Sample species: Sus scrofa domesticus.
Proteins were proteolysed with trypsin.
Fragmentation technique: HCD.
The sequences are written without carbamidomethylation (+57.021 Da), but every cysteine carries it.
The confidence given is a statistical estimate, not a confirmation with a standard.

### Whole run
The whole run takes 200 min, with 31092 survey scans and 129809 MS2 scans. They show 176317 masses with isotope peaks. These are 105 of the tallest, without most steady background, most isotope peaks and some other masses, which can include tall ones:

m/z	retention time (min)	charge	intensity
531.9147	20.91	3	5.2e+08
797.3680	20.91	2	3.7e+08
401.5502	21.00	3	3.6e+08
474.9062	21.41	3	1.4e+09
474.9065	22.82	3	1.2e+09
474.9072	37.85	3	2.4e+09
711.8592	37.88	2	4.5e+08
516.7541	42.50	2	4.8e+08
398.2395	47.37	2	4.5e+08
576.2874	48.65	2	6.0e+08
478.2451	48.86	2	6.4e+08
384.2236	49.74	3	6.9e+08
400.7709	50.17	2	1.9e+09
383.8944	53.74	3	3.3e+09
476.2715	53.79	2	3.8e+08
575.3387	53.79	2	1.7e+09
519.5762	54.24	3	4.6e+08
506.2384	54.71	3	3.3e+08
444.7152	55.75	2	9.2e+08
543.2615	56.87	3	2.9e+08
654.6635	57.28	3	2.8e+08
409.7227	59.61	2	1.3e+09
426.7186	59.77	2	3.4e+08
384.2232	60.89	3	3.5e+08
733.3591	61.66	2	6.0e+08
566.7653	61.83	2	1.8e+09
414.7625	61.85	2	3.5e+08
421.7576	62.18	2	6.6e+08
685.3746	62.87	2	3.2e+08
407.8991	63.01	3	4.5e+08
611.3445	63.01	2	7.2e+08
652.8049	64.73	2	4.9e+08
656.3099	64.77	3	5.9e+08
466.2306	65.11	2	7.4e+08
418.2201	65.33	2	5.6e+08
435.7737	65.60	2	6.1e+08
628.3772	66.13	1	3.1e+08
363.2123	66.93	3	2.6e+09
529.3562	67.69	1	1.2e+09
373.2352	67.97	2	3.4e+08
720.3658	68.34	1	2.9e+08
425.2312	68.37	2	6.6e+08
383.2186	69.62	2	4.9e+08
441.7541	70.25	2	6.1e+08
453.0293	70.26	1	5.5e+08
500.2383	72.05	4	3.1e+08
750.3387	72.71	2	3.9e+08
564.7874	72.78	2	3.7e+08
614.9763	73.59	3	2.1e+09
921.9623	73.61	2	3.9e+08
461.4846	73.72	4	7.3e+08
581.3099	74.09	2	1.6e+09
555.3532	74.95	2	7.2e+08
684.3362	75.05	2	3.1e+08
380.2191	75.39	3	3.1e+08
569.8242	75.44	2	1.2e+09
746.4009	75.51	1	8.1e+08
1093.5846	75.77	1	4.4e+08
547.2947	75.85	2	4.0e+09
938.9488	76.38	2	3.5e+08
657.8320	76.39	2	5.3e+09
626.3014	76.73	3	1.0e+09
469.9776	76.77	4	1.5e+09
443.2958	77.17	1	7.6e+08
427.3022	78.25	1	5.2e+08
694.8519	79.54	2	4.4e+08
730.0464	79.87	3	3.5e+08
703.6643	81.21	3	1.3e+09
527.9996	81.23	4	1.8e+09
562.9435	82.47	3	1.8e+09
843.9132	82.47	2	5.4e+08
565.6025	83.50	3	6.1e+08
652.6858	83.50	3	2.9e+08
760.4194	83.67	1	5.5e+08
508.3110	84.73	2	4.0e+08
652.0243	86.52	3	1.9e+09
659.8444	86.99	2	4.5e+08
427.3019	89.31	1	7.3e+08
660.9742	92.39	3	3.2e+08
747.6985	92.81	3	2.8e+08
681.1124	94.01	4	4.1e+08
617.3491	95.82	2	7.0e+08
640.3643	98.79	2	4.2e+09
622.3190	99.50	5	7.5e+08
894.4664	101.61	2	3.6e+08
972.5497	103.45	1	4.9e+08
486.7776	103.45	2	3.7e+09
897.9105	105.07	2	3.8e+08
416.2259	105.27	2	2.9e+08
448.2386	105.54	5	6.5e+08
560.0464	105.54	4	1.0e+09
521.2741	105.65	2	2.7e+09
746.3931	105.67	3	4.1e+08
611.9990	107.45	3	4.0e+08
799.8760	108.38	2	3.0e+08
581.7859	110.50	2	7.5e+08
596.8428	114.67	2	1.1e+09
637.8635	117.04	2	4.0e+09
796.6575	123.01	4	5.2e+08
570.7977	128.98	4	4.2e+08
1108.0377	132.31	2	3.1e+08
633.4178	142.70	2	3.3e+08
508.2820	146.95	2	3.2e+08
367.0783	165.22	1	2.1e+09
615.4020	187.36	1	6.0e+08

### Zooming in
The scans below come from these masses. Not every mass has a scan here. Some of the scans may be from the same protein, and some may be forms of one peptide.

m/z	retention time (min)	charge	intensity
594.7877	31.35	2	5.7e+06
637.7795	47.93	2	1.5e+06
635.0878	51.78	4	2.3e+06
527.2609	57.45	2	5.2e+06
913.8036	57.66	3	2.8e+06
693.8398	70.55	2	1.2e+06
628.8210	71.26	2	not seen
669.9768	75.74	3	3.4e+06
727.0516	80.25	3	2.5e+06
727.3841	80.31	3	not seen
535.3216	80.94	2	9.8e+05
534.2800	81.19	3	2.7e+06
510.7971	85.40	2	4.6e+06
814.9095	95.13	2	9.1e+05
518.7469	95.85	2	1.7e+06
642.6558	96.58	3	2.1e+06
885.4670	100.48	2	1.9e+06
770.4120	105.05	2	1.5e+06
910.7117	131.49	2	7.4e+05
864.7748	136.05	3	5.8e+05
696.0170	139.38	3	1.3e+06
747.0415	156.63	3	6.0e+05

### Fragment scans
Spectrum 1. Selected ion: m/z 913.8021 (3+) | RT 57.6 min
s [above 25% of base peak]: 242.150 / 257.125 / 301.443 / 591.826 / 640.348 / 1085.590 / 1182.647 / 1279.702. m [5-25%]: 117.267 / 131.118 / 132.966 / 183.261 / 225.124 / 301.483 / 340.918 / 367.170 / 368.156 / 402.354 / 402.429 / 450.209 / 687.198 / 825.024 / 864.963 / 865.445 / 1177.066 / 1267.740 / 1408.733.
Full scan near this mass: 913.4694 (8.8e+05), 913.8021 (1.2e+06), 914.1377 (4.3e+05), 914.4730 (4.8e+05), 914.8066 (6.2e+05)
Candidate: LQQQQQQQPHSQPPPLQSSPVTTR isolated at M+1 [0.50]; alternatively none of these [0.50]
Protein: Torsin-1A-interacting protein 1 (TOR1AIP1, A0A0B8RS71), if the peptide is right
Interpreted peaks: {"y12": 1279.702, "y12(2+)": 640.348, "y11(2+)": 591.826, "b2": 242.150, "y10": 1085.590, "y11": 1182.647, "int(QQ)": 257.125, "b2-NH3": 225.124, "int(QPHS)": 450.209, "y16(2+)": 864.963}

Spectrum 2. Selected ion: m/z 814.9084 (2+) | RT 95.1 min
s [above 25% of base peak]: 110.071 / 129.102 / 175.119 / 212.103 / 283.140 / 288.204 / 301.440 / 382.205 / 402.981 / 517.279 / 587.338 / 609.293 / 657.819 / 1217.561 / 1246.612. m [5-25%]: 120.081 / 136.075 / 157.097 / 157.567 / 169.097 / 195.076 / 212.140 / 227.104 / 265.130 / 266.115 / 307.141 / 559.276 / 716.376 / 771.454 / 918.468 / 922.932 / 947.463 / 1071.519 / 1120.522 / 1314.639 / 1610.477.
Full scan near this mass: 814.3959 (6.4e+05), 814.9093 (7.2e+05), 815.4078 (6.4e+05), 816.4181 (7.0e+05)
Candidate: LAEPPSDMQEIELR isolated at M+1 [0.90]
Protein: Nesprin-2 (SYNE2, A0A8D1RU35)
Interpreted peaks: {"y11(2+)": 657.819, "y10(2+)": 609.293, "y10": 1217.561, "y2": 288.204, "y1": 175.119, "y7": 918.468, "y9": 1120.522, "y11": 1314.639}

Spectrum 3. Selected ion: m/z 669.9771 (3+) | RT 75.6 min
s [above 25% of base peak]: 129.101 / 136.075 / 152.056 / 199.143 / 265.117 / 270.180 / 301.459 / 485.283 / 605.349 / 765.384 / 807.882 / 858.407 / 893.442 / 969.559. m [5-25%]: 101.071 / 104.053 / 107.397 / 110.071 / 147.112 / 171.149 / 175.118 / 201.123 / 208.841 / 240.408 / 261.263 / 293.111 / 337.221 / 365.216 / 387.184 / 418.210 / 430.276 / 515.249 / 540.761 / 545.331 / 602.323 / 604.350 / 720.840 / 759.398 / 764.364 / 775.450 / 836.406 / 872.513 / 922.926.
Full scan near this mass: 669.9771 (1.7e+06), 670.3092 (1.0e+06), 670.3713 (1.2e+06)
Candidate: YETSSTSASDRYDSLLGR [0.90]
Protein: Protein phosphatase 1 regulatory subunit (A0A8D1TSZ1)
Interpreted peaks: {"y16(2+)": 858.407, "imm(Y)": 136.075, "a2": 265.117, "y15(2+)": 807.882, "y1": 175.118, "b2": 293.111, "y14(2+)": 764.364, "y5": 545.331, "y17(2+)": 922.926}

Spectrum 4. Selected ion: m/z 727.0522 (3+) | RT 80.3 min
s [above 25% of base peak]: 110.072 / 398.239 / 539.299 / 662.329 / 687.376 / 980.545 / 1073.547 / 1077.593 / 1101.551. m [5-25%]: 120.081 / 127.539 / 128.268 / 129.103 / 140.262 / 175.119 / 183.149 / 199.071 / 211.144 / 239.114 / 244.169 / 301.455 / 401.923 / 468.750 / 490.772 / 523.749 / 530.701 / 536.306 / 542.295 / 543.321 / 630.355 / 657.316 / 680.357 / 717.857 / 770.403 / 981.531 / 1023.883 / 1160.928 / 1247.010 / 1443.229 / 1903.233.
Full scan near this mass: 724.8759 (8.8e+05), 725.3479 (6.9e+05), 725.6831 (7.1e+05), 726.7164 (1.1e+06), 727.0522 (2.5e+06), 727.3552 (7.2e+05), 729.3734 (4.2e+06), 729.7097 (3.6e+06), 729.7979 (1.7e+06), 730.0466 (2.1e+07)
Candidate: RLSSVSGPTSEPPLLDGSPGPK isolated at M+1 [0.90]
Protein: Caskin-2 (CASKIN2, A0A8D2A3U5)
Interpreted peaks: {"y11(2+)": 539.299, "b11": 1101.551, "y11": 1077.593, "y10": 980.545, "b7": 687.376, "y4": 398.239, "y1-H2O": 129.103, "y8": 770.403, "y10(2+)": 490.772, "b6": 630.355, "y6": 542.295, "int(PL-CO)": 183.149, "int(PL)": 211.144, "y7": 657.316, "int(PPLLD)": 536.306, "b5": 543.321}

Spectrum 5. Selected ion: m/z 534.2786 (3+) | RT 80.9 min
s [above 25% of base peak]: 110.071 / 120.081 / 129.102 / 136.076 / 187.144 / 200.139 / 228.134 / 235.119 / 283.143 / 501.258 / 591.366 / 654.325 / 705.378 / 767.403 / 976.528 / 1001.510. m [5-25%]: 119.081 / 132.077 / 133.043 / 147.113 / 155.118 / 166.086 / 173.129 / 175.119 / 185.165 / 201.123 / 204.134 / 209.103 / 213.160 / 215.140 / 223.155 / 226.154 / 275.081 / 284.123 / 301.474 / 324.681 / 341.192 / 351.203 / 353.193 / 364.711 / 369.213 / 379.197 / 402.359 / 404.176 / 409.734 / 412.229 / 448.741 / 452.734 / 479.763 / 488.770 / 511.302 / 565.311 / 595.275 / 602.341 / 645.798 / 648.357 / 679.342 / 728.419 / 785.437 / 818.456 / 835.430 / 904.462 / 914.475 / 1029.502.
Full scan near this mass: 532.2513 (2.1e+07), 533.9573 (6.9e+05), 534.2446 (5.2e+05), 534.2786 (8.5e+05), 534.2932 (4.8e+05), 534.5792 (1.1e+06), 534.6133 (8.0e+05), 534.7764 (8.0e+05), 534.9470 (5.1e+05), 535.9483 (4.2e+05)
Candidate: NCVILPHIGSATYR [0.90]
Protein: Glyoxylate reductase/hydroxypyruvate reductase (GRHPR, A0A4X1VCF5)
Interpreted peaks: {"imm(Y)": 136.076, "imm(H)": 110.071, "y7": 767.403, "y6": 654.325, "y9": 1001.510, "y9(2+)": 501.258, "y1": 175.119, "y8(2+)": 452.734, "b2": 275.081, "imm(C(cam))": 133.043, "y8": 904.462}

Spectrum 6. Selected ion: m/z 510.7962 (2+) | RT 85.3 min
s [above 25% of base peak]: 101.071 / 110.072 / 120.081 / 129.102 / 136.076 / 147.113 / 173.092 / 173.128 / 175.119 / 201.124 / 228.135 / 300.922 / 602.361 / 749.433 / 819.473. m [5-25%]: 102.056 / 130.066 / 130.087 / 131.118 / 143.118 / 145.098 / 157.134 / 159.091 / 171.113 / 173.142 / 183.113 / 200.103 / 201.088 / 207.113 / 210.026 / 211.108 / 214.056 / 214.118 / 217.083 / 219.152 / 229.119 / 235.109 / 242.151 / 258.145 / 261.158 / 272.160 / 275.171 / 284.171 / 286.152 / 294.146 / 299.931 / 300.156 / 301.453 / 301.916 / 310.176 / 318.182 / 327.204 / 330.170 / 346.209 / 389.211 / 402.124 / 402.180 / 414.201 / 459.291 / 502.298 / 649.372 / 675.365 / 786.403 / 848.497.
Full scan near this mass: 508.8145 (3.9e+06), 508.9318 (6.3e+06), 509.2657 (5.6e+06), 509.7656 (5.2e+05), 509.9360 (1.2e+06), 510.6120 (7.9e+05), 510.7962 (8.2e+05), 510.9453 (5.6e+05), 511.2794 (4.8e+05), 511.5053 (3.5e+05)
Candidate: TVGLFLQGGK isolated at M+1 [0.85]; alternatively none of these [0.15]
Protein: Glycerol-3-phosphate dehydrogenase (GPD2, A0A286ZKW5)
Interpreted peaks: {"a2": 173.128, "y8": 819.473, "y1-H2O": 129.102, "imm(F)": 120.081, "y1": 147.113, "imm(Q)": 101.071, "b2": 201.124, "b3": 258.145, "b2-H2O": 183.113, "y3": 261.158, "int(GLF)": 318.182, "y4": 389.211, "y1-NH3": 130.087, "y5": 502.298, "y6": 649.372}
Another precursor seems to contribute: TAVFINISR [z=2] - b2 173.092, y1 175.119, b3 272.160, y5 602.361, y6 749.433, y7 848.497

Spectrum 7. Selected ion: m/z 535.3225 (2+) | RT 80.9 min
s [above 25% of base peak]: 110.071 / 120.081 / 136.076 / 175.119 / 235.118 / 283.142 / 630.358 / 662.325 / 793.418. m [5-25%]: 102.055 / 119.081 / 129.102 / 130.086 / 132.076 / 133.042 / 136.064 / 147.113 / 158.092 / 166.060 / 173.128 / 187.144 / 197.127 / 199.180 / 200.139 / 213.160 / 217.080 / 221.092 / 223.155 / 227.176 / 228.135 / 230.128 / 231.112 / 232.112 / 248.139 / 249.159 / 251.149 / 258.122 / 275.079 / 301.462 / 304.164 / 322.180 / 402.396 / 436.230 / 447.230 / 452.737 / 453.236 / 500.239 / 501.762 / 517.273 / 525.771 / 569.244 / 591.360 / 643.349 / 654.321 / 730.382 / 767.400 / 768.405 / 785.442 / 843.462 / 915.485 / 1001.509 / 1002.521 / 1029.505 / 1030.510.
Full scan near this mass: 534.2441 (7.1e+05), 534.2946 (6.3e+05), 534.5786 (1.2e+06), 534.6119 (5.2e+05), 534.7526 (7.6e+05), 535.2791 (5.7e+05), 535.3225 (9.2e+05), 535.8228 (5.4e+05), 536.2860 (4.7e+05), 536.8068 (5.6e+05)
Candidate: LLLSPVTGGGR [0.85]; alternatively none of these [0.15]
Protein: Nesprin-2 (SYNE2, A0A8D1RU35)
Interpreted peaks: {"y1": 175.119, "y7": 643.349, "a2": 199.180, "b2": 227.176, "y8": 730.382, "y9": 843.462, "y7(2+)": 322.180, "y5": 447.230, "y1-NH3": 158.092}

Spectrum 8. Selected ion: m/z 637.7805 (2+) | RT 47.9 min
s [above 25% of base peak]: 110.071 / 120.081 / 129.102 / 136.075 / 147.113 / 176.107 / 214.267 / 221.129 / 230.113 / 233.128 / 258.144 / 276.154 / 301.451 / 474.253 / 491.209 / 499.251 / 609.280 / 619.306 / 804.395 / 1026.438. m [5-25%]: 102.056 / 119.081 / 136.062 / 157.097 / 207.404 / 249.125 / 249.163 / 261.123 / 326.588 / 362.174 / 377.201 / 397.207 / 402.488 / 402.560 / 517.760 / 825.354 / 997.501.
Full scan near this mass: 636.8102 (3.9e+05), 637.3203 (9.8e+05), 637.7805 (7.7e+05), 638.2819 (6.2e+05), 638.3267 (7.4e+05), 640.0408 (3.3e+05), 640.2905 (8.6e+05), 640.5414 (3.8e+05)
Candidate: FTNSDTPDSYK [0.99]
Protein: Torsin-1A-interacting protein 1 (TOR1AIP1, A0A0B8RS71)
Interpreted peaks: {"imm(F)": 120.081, "y5": 609.280, "y1-H2O": 129.102, "y1": 147.113, "imm(Y)": 136.075, "a2": 221.129, "y9": 1026.438, "y7": 825.354, "y3": 397.207, "b2": 249.125}

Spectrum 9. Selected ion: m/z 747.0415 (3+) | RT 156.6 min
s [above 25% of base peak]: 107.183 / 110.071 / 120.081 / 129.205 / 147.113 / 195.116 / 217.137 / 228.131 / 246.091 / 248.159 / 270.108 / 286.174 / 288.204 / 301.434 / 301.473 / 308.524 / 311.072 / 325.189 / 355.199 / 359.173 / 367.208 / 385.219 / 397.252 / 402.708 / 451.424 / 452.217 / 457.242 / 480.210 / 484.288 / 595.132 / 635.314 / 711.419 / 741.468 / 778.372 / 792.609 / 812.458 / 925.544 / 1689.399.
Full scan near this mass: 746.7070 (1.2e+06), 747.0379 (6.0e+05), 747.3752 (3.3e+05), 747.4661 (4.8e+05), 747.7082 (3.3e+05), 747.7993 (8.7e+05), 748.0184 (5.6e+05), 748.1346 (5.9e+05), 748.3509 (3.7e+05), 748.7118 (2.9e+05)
Candidate: DGPLNMILDDGGDLTNLVHTK isolated at M+1 [0.90]
Protein: Adenosylhomocysteinase (AHCY, Q710C4)
Interpreted peaks: {"b3": 270.108, "y3": 385.219, "b5-NH3": 480.210, "y4": 484.288, "y6": 711.419, "y7": 812.458, "int(LNM)": 359.173, "y8": 925.544, "y1": 147.113, "int(PLN)": 325.189, "y3-H2O": 367.208, "y2": 248.159, "imm(H)": 110.071}

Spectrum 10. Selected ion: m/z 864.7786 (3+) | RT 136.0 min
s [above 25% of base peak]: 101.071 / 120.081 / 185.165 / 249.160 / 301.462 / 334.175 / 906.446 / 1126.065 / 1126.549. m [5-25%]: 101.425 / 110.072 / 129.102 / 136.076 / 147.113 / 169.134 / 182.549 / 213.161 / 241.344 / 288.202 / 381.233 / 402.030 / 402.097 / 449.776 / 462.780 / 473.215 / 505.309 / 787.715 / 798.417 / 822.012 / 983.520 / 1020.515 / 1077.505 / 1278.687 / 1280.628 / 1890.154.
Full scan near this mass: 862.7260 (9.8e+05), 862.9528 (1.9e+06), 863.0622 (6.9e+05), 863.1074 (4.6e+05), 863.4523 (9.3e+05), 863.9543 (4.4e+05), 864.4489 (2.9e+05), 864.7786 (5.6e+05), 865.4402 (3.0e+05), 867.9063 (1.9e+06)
Candidate: VLQPDNLSEFESIVTERPQFSR isolated at M+1 [0.85]; alternatively none of these [0.15]
Protein: Nesprin-2 (SYNE2, A0A8D1RU35)
Interpreted peaks: {"y19(2+)": 1126.065, "b10-NH3": 1126.549, "y15(2+)": 906.446, "imm(Q)": 101.071, "imm(F)": 120.081, "a2": 185.165, "y13(2+)": 798.417, "b2": 213.161, "y18(2+)": 1077.505, "y8": 1020.515}

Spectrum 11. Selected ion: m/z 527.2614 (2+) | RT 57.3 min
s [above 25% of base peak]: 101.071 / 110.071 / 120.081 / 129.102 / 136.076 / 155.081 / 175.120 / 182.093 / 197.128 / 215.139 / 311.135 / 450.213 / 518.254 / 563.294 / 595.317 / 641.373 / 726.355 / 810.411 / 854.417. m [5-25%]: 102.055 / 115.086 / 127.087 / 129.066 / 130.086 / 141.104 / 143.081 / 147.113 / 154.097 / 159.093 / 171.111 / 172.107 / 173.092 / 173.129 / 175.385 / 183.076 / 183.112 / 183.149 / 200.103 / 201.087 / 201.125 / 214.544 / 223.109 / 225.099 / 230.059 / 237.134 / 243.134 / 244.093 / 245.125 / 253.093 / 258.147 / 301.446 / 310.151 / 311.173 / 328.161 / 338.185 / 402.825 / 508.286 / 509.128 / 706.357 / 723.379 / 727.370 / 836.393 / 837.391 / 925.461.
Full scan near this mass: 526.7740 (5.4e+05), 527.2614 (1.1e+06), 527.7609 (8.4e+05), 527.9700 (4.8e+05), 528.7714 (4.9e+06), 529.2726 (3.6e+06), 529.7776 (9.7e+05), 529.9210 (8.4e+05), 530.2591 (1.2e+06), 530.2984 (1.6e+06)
Candidate: QAQYLGMSR [0.99]
Protein: Adenosylhomocysteinase (AHCY, Q710C4)
Interpreted peaks: {"y4": 450.213, "b3-NH3": 311.135, "y5": 563.294, "y6": 726.355, "y7": 854.417, "y1": 175.120, "imm(Y)": 136.076, "b2-H2O": 182.093, "a1": 101.071, "precursor-H2O(2+)": 518.254, "a2": 172.107, "b3-H2O": 310.151, "b2": 200.103, "y7-NH3": 837.391, "b2-NH3": 183.076, "b3": 328.161, "y8": 925.461, "y2-NH3": 245.125, "int(LG)": 171.111, "y7-H2O": 836.393}

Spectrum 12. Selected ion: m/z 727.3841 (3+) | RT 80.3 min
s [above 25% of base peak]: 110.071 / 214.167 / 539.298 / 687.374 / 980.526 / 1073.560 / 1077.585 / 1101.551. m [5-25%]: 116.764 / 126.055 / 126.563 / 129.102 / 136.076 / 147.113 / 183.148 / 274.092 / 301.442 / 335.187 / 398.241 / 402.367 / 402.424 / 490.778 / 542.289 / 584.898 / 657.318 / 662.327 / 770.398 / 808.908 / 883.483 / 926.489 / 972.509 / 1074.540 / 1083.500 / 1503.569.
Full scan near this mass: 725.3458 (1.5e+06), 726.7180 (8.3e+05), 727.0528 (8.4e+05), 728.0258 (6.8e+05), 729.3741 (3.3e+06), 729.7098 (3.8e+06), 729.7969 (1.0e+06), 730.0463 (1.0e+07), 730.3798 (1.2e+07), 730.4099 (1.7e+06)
Candidate: RLSSVSGPTSEPPLLDGSPGPK isolated at M+2 [0.90]
Protein: Caskin-2 (CASKIN2, A0A8D2A3U5)
Interpreted peaks: {"y11(2+)": 539.298, "y11": 1077.585, "a11": 1073.560, "b11": 1101.551, "b7": 687.374, "y10": 980.526, "y7": 657.318, "y1-H2O": 129.102, "y4": 398.241, "y9": 883.483, "y8": 770.398, "y6": 542.289, "y10(2+)": 490.778, "b10": 972.509, "b7-H2O(2+)": 335.187, "y1": 147.113}

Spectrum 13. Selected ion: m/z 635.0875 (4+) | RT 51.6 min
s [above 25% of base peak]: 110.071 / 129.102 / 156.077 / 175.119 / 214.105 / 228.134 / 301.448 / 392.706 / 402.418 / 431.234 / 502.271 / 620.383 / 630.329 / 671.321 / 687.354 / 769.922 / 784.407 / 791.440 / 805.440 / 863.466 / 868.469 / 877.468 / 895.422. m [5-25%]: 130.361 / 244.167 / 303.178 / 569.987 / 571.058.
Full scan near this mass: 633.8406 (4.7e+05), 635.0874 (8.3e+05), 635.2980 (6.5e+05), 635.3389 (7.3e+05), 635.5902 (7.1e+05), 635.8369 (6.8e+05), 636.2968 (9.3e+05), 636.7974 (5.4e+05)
Candidate: LGPRPVPPPRPESTGASGPGQAQQR [0.90]
Protein: Caskin-2 (CASKIN2, A0A8D2A3U5)
Interpreted peaks: {"b18(2+)": 877.468, "b16(2+)": 805.440, "y7(2+)": 392.706, "y6": 687.354, "y7": 784.407, "b15(2+)": 769.922, "y4": 502.271, "b18-H2O(2+)": 868.469, "y5": 630.329, "y3": 431.234, "y1": 175.119, "b6": 620.383, "y2": 303.178}

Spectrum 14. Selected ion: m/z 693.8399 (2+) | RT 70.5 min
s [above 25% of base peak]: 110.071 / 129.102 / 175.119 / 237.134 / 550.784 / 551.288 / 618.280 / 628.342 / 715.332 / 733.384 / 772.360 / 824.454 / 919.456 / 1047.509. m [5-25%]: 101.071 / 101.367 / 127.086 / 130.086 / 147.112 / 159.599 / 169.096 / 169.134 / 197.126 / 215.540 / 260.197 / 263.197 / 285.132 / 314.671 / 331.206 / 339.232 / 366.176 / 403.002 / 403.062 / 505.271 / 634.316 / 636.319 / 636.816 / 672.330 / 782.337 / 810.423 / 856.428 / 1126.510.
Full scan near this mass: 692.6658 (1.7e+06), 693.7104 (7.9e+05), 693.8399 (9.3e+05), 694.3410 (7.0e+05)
Candidate: NPQQWVEQTTR [0.90]
Protein: Torsin-1A-interacting protein 1 (TOR1AIP1, A0A0B8RS71)
Interpreted peaks: {"y7": 919.456, "y1": 175.119, "y8": 1047.509, "y6": 733.384, "imm(Q)": 101.071, "y10(2+)": 636.816, "y5": 634.316, "y4": 505.271}

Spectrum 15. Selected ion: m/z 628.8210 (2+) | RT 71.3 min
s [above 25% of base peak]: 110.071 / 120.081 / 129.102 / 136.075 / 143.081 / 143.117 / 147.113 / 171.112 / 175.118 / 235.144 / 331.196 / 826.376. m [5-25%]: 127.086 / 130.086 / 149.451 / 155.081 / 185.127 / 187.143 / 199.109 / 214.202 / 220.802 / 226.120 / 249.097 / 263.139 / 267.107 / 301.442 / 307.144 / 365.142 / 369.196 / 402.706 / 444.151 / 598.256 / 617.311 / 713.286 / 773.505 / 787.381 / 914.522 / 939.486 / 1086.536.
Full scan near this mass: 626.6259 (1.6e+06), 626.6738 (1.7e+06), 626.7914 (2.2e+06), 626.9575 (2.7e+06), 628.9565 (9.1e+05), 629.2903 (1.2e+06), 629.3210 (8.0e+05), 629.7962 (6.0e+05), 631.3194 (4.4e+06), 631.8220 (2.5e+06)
Candidate: AVFILDNDGHR [0.99]
Protein: Coatomer subunit zeta (COPZ2, A0A8D1PV29)
Interpreted peaks: {"a2": 143.117, "imm(H)": 110.071, "imm(F)": 120.081, "y7": 826.376, "y1": 175.118, "b2": 171.112, "y6": 713.286, "y9": 1086.536, "y3": 369.196}

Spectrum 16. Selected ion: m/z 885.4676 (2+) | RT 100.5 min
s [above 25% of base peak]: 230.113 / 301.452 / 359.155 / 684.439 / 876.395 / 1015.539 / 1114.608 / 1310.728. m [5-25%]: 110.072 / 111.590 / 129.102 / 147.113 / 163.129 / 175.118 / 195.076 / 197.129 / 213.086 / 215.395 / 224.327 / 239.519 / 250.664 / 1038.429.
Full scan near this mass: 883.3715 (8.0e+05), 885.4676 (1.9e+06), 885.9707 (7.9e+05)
Candidate: TQETPVVSEDPVISLR [0.90]
Protein: Torsin-1A-interacting protein 1 (TOR1AIP1, A0A0B8RS71)
Interpreted peaks: {"y12": 1310.728, "y6": 684.439, "b2": 230.113, "y10": 1114.608, "y9": 1015.539, "b3": 359.155, "y1": 175.118, "b2-NH3": 213.086, "int(PV)": 197.129}

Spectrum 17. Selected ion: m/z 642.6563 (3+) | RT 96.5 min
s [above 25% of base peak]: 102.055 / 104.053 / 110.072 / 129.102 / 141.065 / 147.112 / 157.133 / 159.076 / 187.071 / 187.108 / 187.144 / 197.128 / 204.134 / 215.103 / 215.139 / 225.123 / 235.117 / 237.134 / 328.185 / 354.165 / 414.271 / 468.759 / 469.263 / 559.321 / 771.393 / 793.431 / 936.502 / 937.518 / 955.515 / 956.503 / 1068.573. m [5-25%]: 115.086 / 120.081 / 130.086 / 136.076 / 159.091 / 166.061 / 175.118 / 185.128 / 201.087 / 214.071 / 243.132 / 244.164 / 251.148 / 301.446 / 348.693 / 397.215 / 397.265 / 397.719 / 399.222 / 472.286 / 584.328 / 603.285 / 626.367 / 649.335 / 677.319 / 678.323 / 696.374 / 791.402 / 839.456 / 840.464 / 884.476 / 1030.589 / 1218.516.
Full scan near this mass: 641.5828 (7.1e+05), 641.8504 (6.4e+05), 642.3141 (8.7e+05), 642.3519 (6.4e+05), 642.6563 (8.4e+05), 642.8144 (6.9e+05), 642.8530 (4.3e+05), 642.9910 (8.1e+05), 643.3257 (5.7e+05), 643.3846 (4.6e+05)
Candidate: ADDSGLAEHSVAQVLQSAK [0.90]
Protein: Coatomer subunit zeta (COPZ2, A0A8D1PV29)
Interpreted peaks: {"imm(H)": 110.072, "y1-H2O": 129.102, "imm(E)": 102.055, "b2": 187.071, "y1": 147.112, "a2": 159.076, "y1-NH3": 130.086, "y11(2+)": 584.328, "y10": 1030.589, "y9(2+)": 472.286}

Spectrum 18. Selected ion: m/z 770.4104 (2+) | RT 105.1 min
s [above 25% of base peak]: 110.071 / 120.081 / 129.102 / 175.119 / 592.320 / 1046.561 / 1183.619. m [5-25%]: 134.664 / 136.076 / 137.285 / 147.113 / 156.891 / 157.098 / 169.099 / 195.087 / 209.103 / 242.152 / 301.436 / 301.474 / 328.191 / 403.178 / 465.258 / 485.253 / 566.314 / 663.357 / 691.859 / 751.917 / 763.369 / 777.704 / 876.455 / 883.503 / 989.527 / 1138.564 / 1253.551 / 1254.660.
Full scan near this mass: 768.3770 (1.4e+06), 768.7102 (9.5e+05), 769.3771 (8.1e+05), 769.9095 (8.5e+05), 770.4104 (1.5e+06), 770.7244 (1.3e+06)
Candidate: GVAGAHGLLCLLSDR isolated at M+1 [0.99]
Protein: Glyoxylate reductase/hydroxypyruvate reductase (GRHPR, A0A4X1VCF5)
Interpreted peaks: {"y9": 1046.561, "imm(H)": 110.071, "y1": 175.119, "y10(2+)": 592.320, "y10": 1183.619, "a2": 129.102, "int(AH)": 209.103, "b2": 157.098, "y6": 763.369, "y8": 989.527, "y13(2+)": 691.859, "y11": 1254.660, "y7": 876.455, "b8": 663.357, "int(HG)": 195.087}

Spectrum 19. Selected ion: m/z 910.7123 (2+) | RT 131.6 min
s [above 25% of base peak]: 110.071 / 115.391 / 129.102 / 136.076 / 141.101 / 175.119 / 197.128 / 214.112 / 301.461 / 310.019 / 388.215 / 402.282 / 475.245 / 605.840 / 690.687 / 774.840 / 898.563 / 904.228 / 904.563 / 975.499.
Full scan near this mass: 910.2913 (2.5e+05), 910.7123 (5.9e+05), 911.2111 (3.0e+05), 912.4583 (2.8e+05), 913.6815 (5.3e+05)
Candidate: no reliable match

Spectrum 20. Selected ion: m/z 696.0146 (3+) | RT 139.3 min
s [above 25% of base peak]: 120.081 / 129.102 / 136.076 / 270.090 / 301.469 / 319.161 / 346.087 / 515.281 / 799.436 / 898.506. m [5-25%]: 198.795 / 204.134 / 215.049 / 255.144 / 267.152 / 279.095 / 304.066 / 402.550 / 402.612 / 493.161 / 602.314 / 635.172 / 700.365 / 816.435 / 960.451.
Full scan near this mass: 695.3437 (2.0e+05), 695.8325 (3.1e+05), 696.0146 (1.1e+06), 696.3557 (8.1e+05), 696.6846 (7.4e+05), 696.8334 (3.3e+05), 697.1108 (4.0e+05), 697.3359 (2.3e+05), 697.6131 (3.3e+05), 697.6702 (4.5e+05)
Candidate: DKPVYDELFYTLSPVN[Deamidated]GK [0.90]
Protein: EH domain containing 4 (EHD4, A0A4X1V093)
Interpreted peaks: {"imm(F)": 120.081, "imm(Y)": 136.076, "y3": 319.161, "y5": 515.281, "y1-H2O": 129.102, "y6": 602.314, "y8": 816.435, "y2": 204.134}

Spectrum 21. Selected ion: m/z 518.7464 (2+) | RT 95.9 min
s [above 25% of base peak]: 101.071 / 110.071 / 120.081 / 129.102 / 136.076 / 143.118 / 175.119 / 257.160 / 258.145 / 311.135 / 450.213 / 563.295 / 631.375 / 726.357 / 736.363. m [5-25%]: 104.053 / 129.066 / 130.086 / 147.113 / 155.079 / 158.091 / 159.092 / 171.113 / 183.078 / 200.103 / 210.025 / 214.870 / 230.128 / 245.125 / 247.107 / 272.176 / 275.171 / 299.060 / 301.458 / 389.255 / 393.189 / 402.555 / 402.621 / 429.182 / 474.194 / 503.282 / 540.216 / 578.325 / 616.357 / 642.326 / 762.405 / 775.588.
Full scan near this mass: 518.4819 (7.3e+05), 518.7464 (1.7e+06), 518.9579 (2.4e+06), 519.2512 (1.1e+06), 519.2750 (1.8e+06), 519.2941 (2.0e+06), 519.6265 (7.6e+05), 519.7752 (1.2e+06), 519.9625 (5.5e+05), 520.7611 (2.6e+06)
Relative to scan 11, the neutral mass is about 17.03 Da lighter. Recurring here: scan 11's y1, y4, y5 and y6. Moved by the same mass: scan 11's b2 to 183.078, b3 to 311.135.
Candidate: [Gln->pyro-Glu]-QAQYLGMSR [0.99]
Protein: Adenosylhomocysteinase (AHCY, Q710C4)
Interpreted peaks: {"b3": 311.135, "y4": 450.213, "y6": 726.357, "y1": 175.119, "imm(Q)": 101.071, "y5": 563.295, "imm(Y)": 136.076, "y2-NH3": 245.125, "imm(M)": 104.053, "b4": 474.194, "b2": 183.078, "y1-NH3": 158.091, "y3": 393.189, "a2": 155.079}

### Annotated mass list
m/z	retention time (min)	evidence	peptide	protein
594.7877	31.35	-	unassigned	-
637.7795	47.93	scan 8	FTNSDTPDSYK	TOR1AIP1
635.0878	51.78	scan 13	LGPRPVPPPRPESTGASGPGQAQQR	CASKIN2
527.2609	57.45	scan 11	QAQYLGMSR	AHCY
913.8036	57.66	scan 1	LQQQQQQQPHSQPPPLQSSPVTTR isolated at M+1 (only a guess)	TOR1AIP1, if the peptide is right
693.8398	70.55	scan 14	NPQQWVEQTTR	TOR1AIP1
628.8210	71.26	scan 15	AVFILDNDGHR	COPZ2
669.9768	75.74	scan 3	YETSSTSASDRYDSLLGR	Protein phosphatase 1 regulatory subunit (A0A8D1TSZ1)
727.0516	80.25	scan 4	RLSSVSGPTSEPPLLDGSPGPK isolated at M+1	CASKIN2
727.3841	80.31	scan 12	RLSSVSGPTSEPPLLDGSPGPK isolated at M+2	CASKIN2
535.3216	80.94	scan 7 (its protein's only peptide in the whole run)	LLLSPVTGGGR	SYNE2 (rests on one peptide)
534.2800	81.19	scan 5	NCVILPHIGSATYR	GRHPR
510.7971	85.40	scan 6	TVGLFLQGGK isolated at M+1	GPD2
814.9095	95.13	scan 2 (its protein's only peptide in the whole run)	LAEPPSDMQEIELR isolated at M+1	SYNE2 (rests on one peptide)
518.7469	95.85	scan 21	[Gln->pyro-Glu]-QAQYLGMSR	AHCY
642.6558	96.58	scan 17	ADDSGLAEHSVAQVLQSAK	COPZ2
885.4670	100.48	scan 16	TQETPVVSEDPVISLR	TOR1AIP1
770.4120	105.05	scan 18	GVAGAHGLLCLLSDR isolated at M+1	GRHPR
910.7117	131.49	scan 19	unassigned	-
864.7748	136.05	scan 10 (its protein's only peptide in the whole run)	VLQPDNLSEFESIVTERPQFSR isolated at M+1	SYNE2 (rests on one peptide)
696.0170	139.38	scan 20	DKPVYDELFYTLSPVN[Deamidated]GK	EHD4
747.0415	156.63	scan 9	DGPLNMILDDGGDLTNLVHTK isolated at M+1	AHCY

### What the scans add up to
- Scans 2, 7 and 10: 3 peptides of Nesprin-2 (SYNE2, A0A8D1RU35). These scans cover residues 4355-4376, 6516-6526 and 6601-6614 of its 6940 residues.
- Scans 4, 12 and 13: 2 peptides of Caskin-2 (CASKIN2, A0A8D2A3U5). These scans cover residues 952-973 and 1197-1221 of its 1276 residues.
- Scans 5 and 18: 2 peptides of Glyoxylate reductase/hydroxypyruvate reductase (GRHPR, A0A4X1VCF5). These scans cover residues 48-62 and 287-300 of its 328 residues.
- Scans 8, 14 and 16: 3 peptides of Torsin-1A-interacting protein 1 (TOR1AIP1, A0A0B8RS71). These scans cover residues 186-201, 293-303 and 562-572 of its 605 residues. Scan 1 may belong here too.
- Scans 9, 11 and 21: 2 peptides of Adenosylhomocysteinase (AHCY, Q710C4). These scans cover residues 122-142 and 413-421 of its 432 residues.
- Scans 15 and 17: 2 peptides of Coatomer subunit zeta (COPZ2, A0A8D1PV29). These scans cover residues 70-80 and 205-223 of its 232 residues.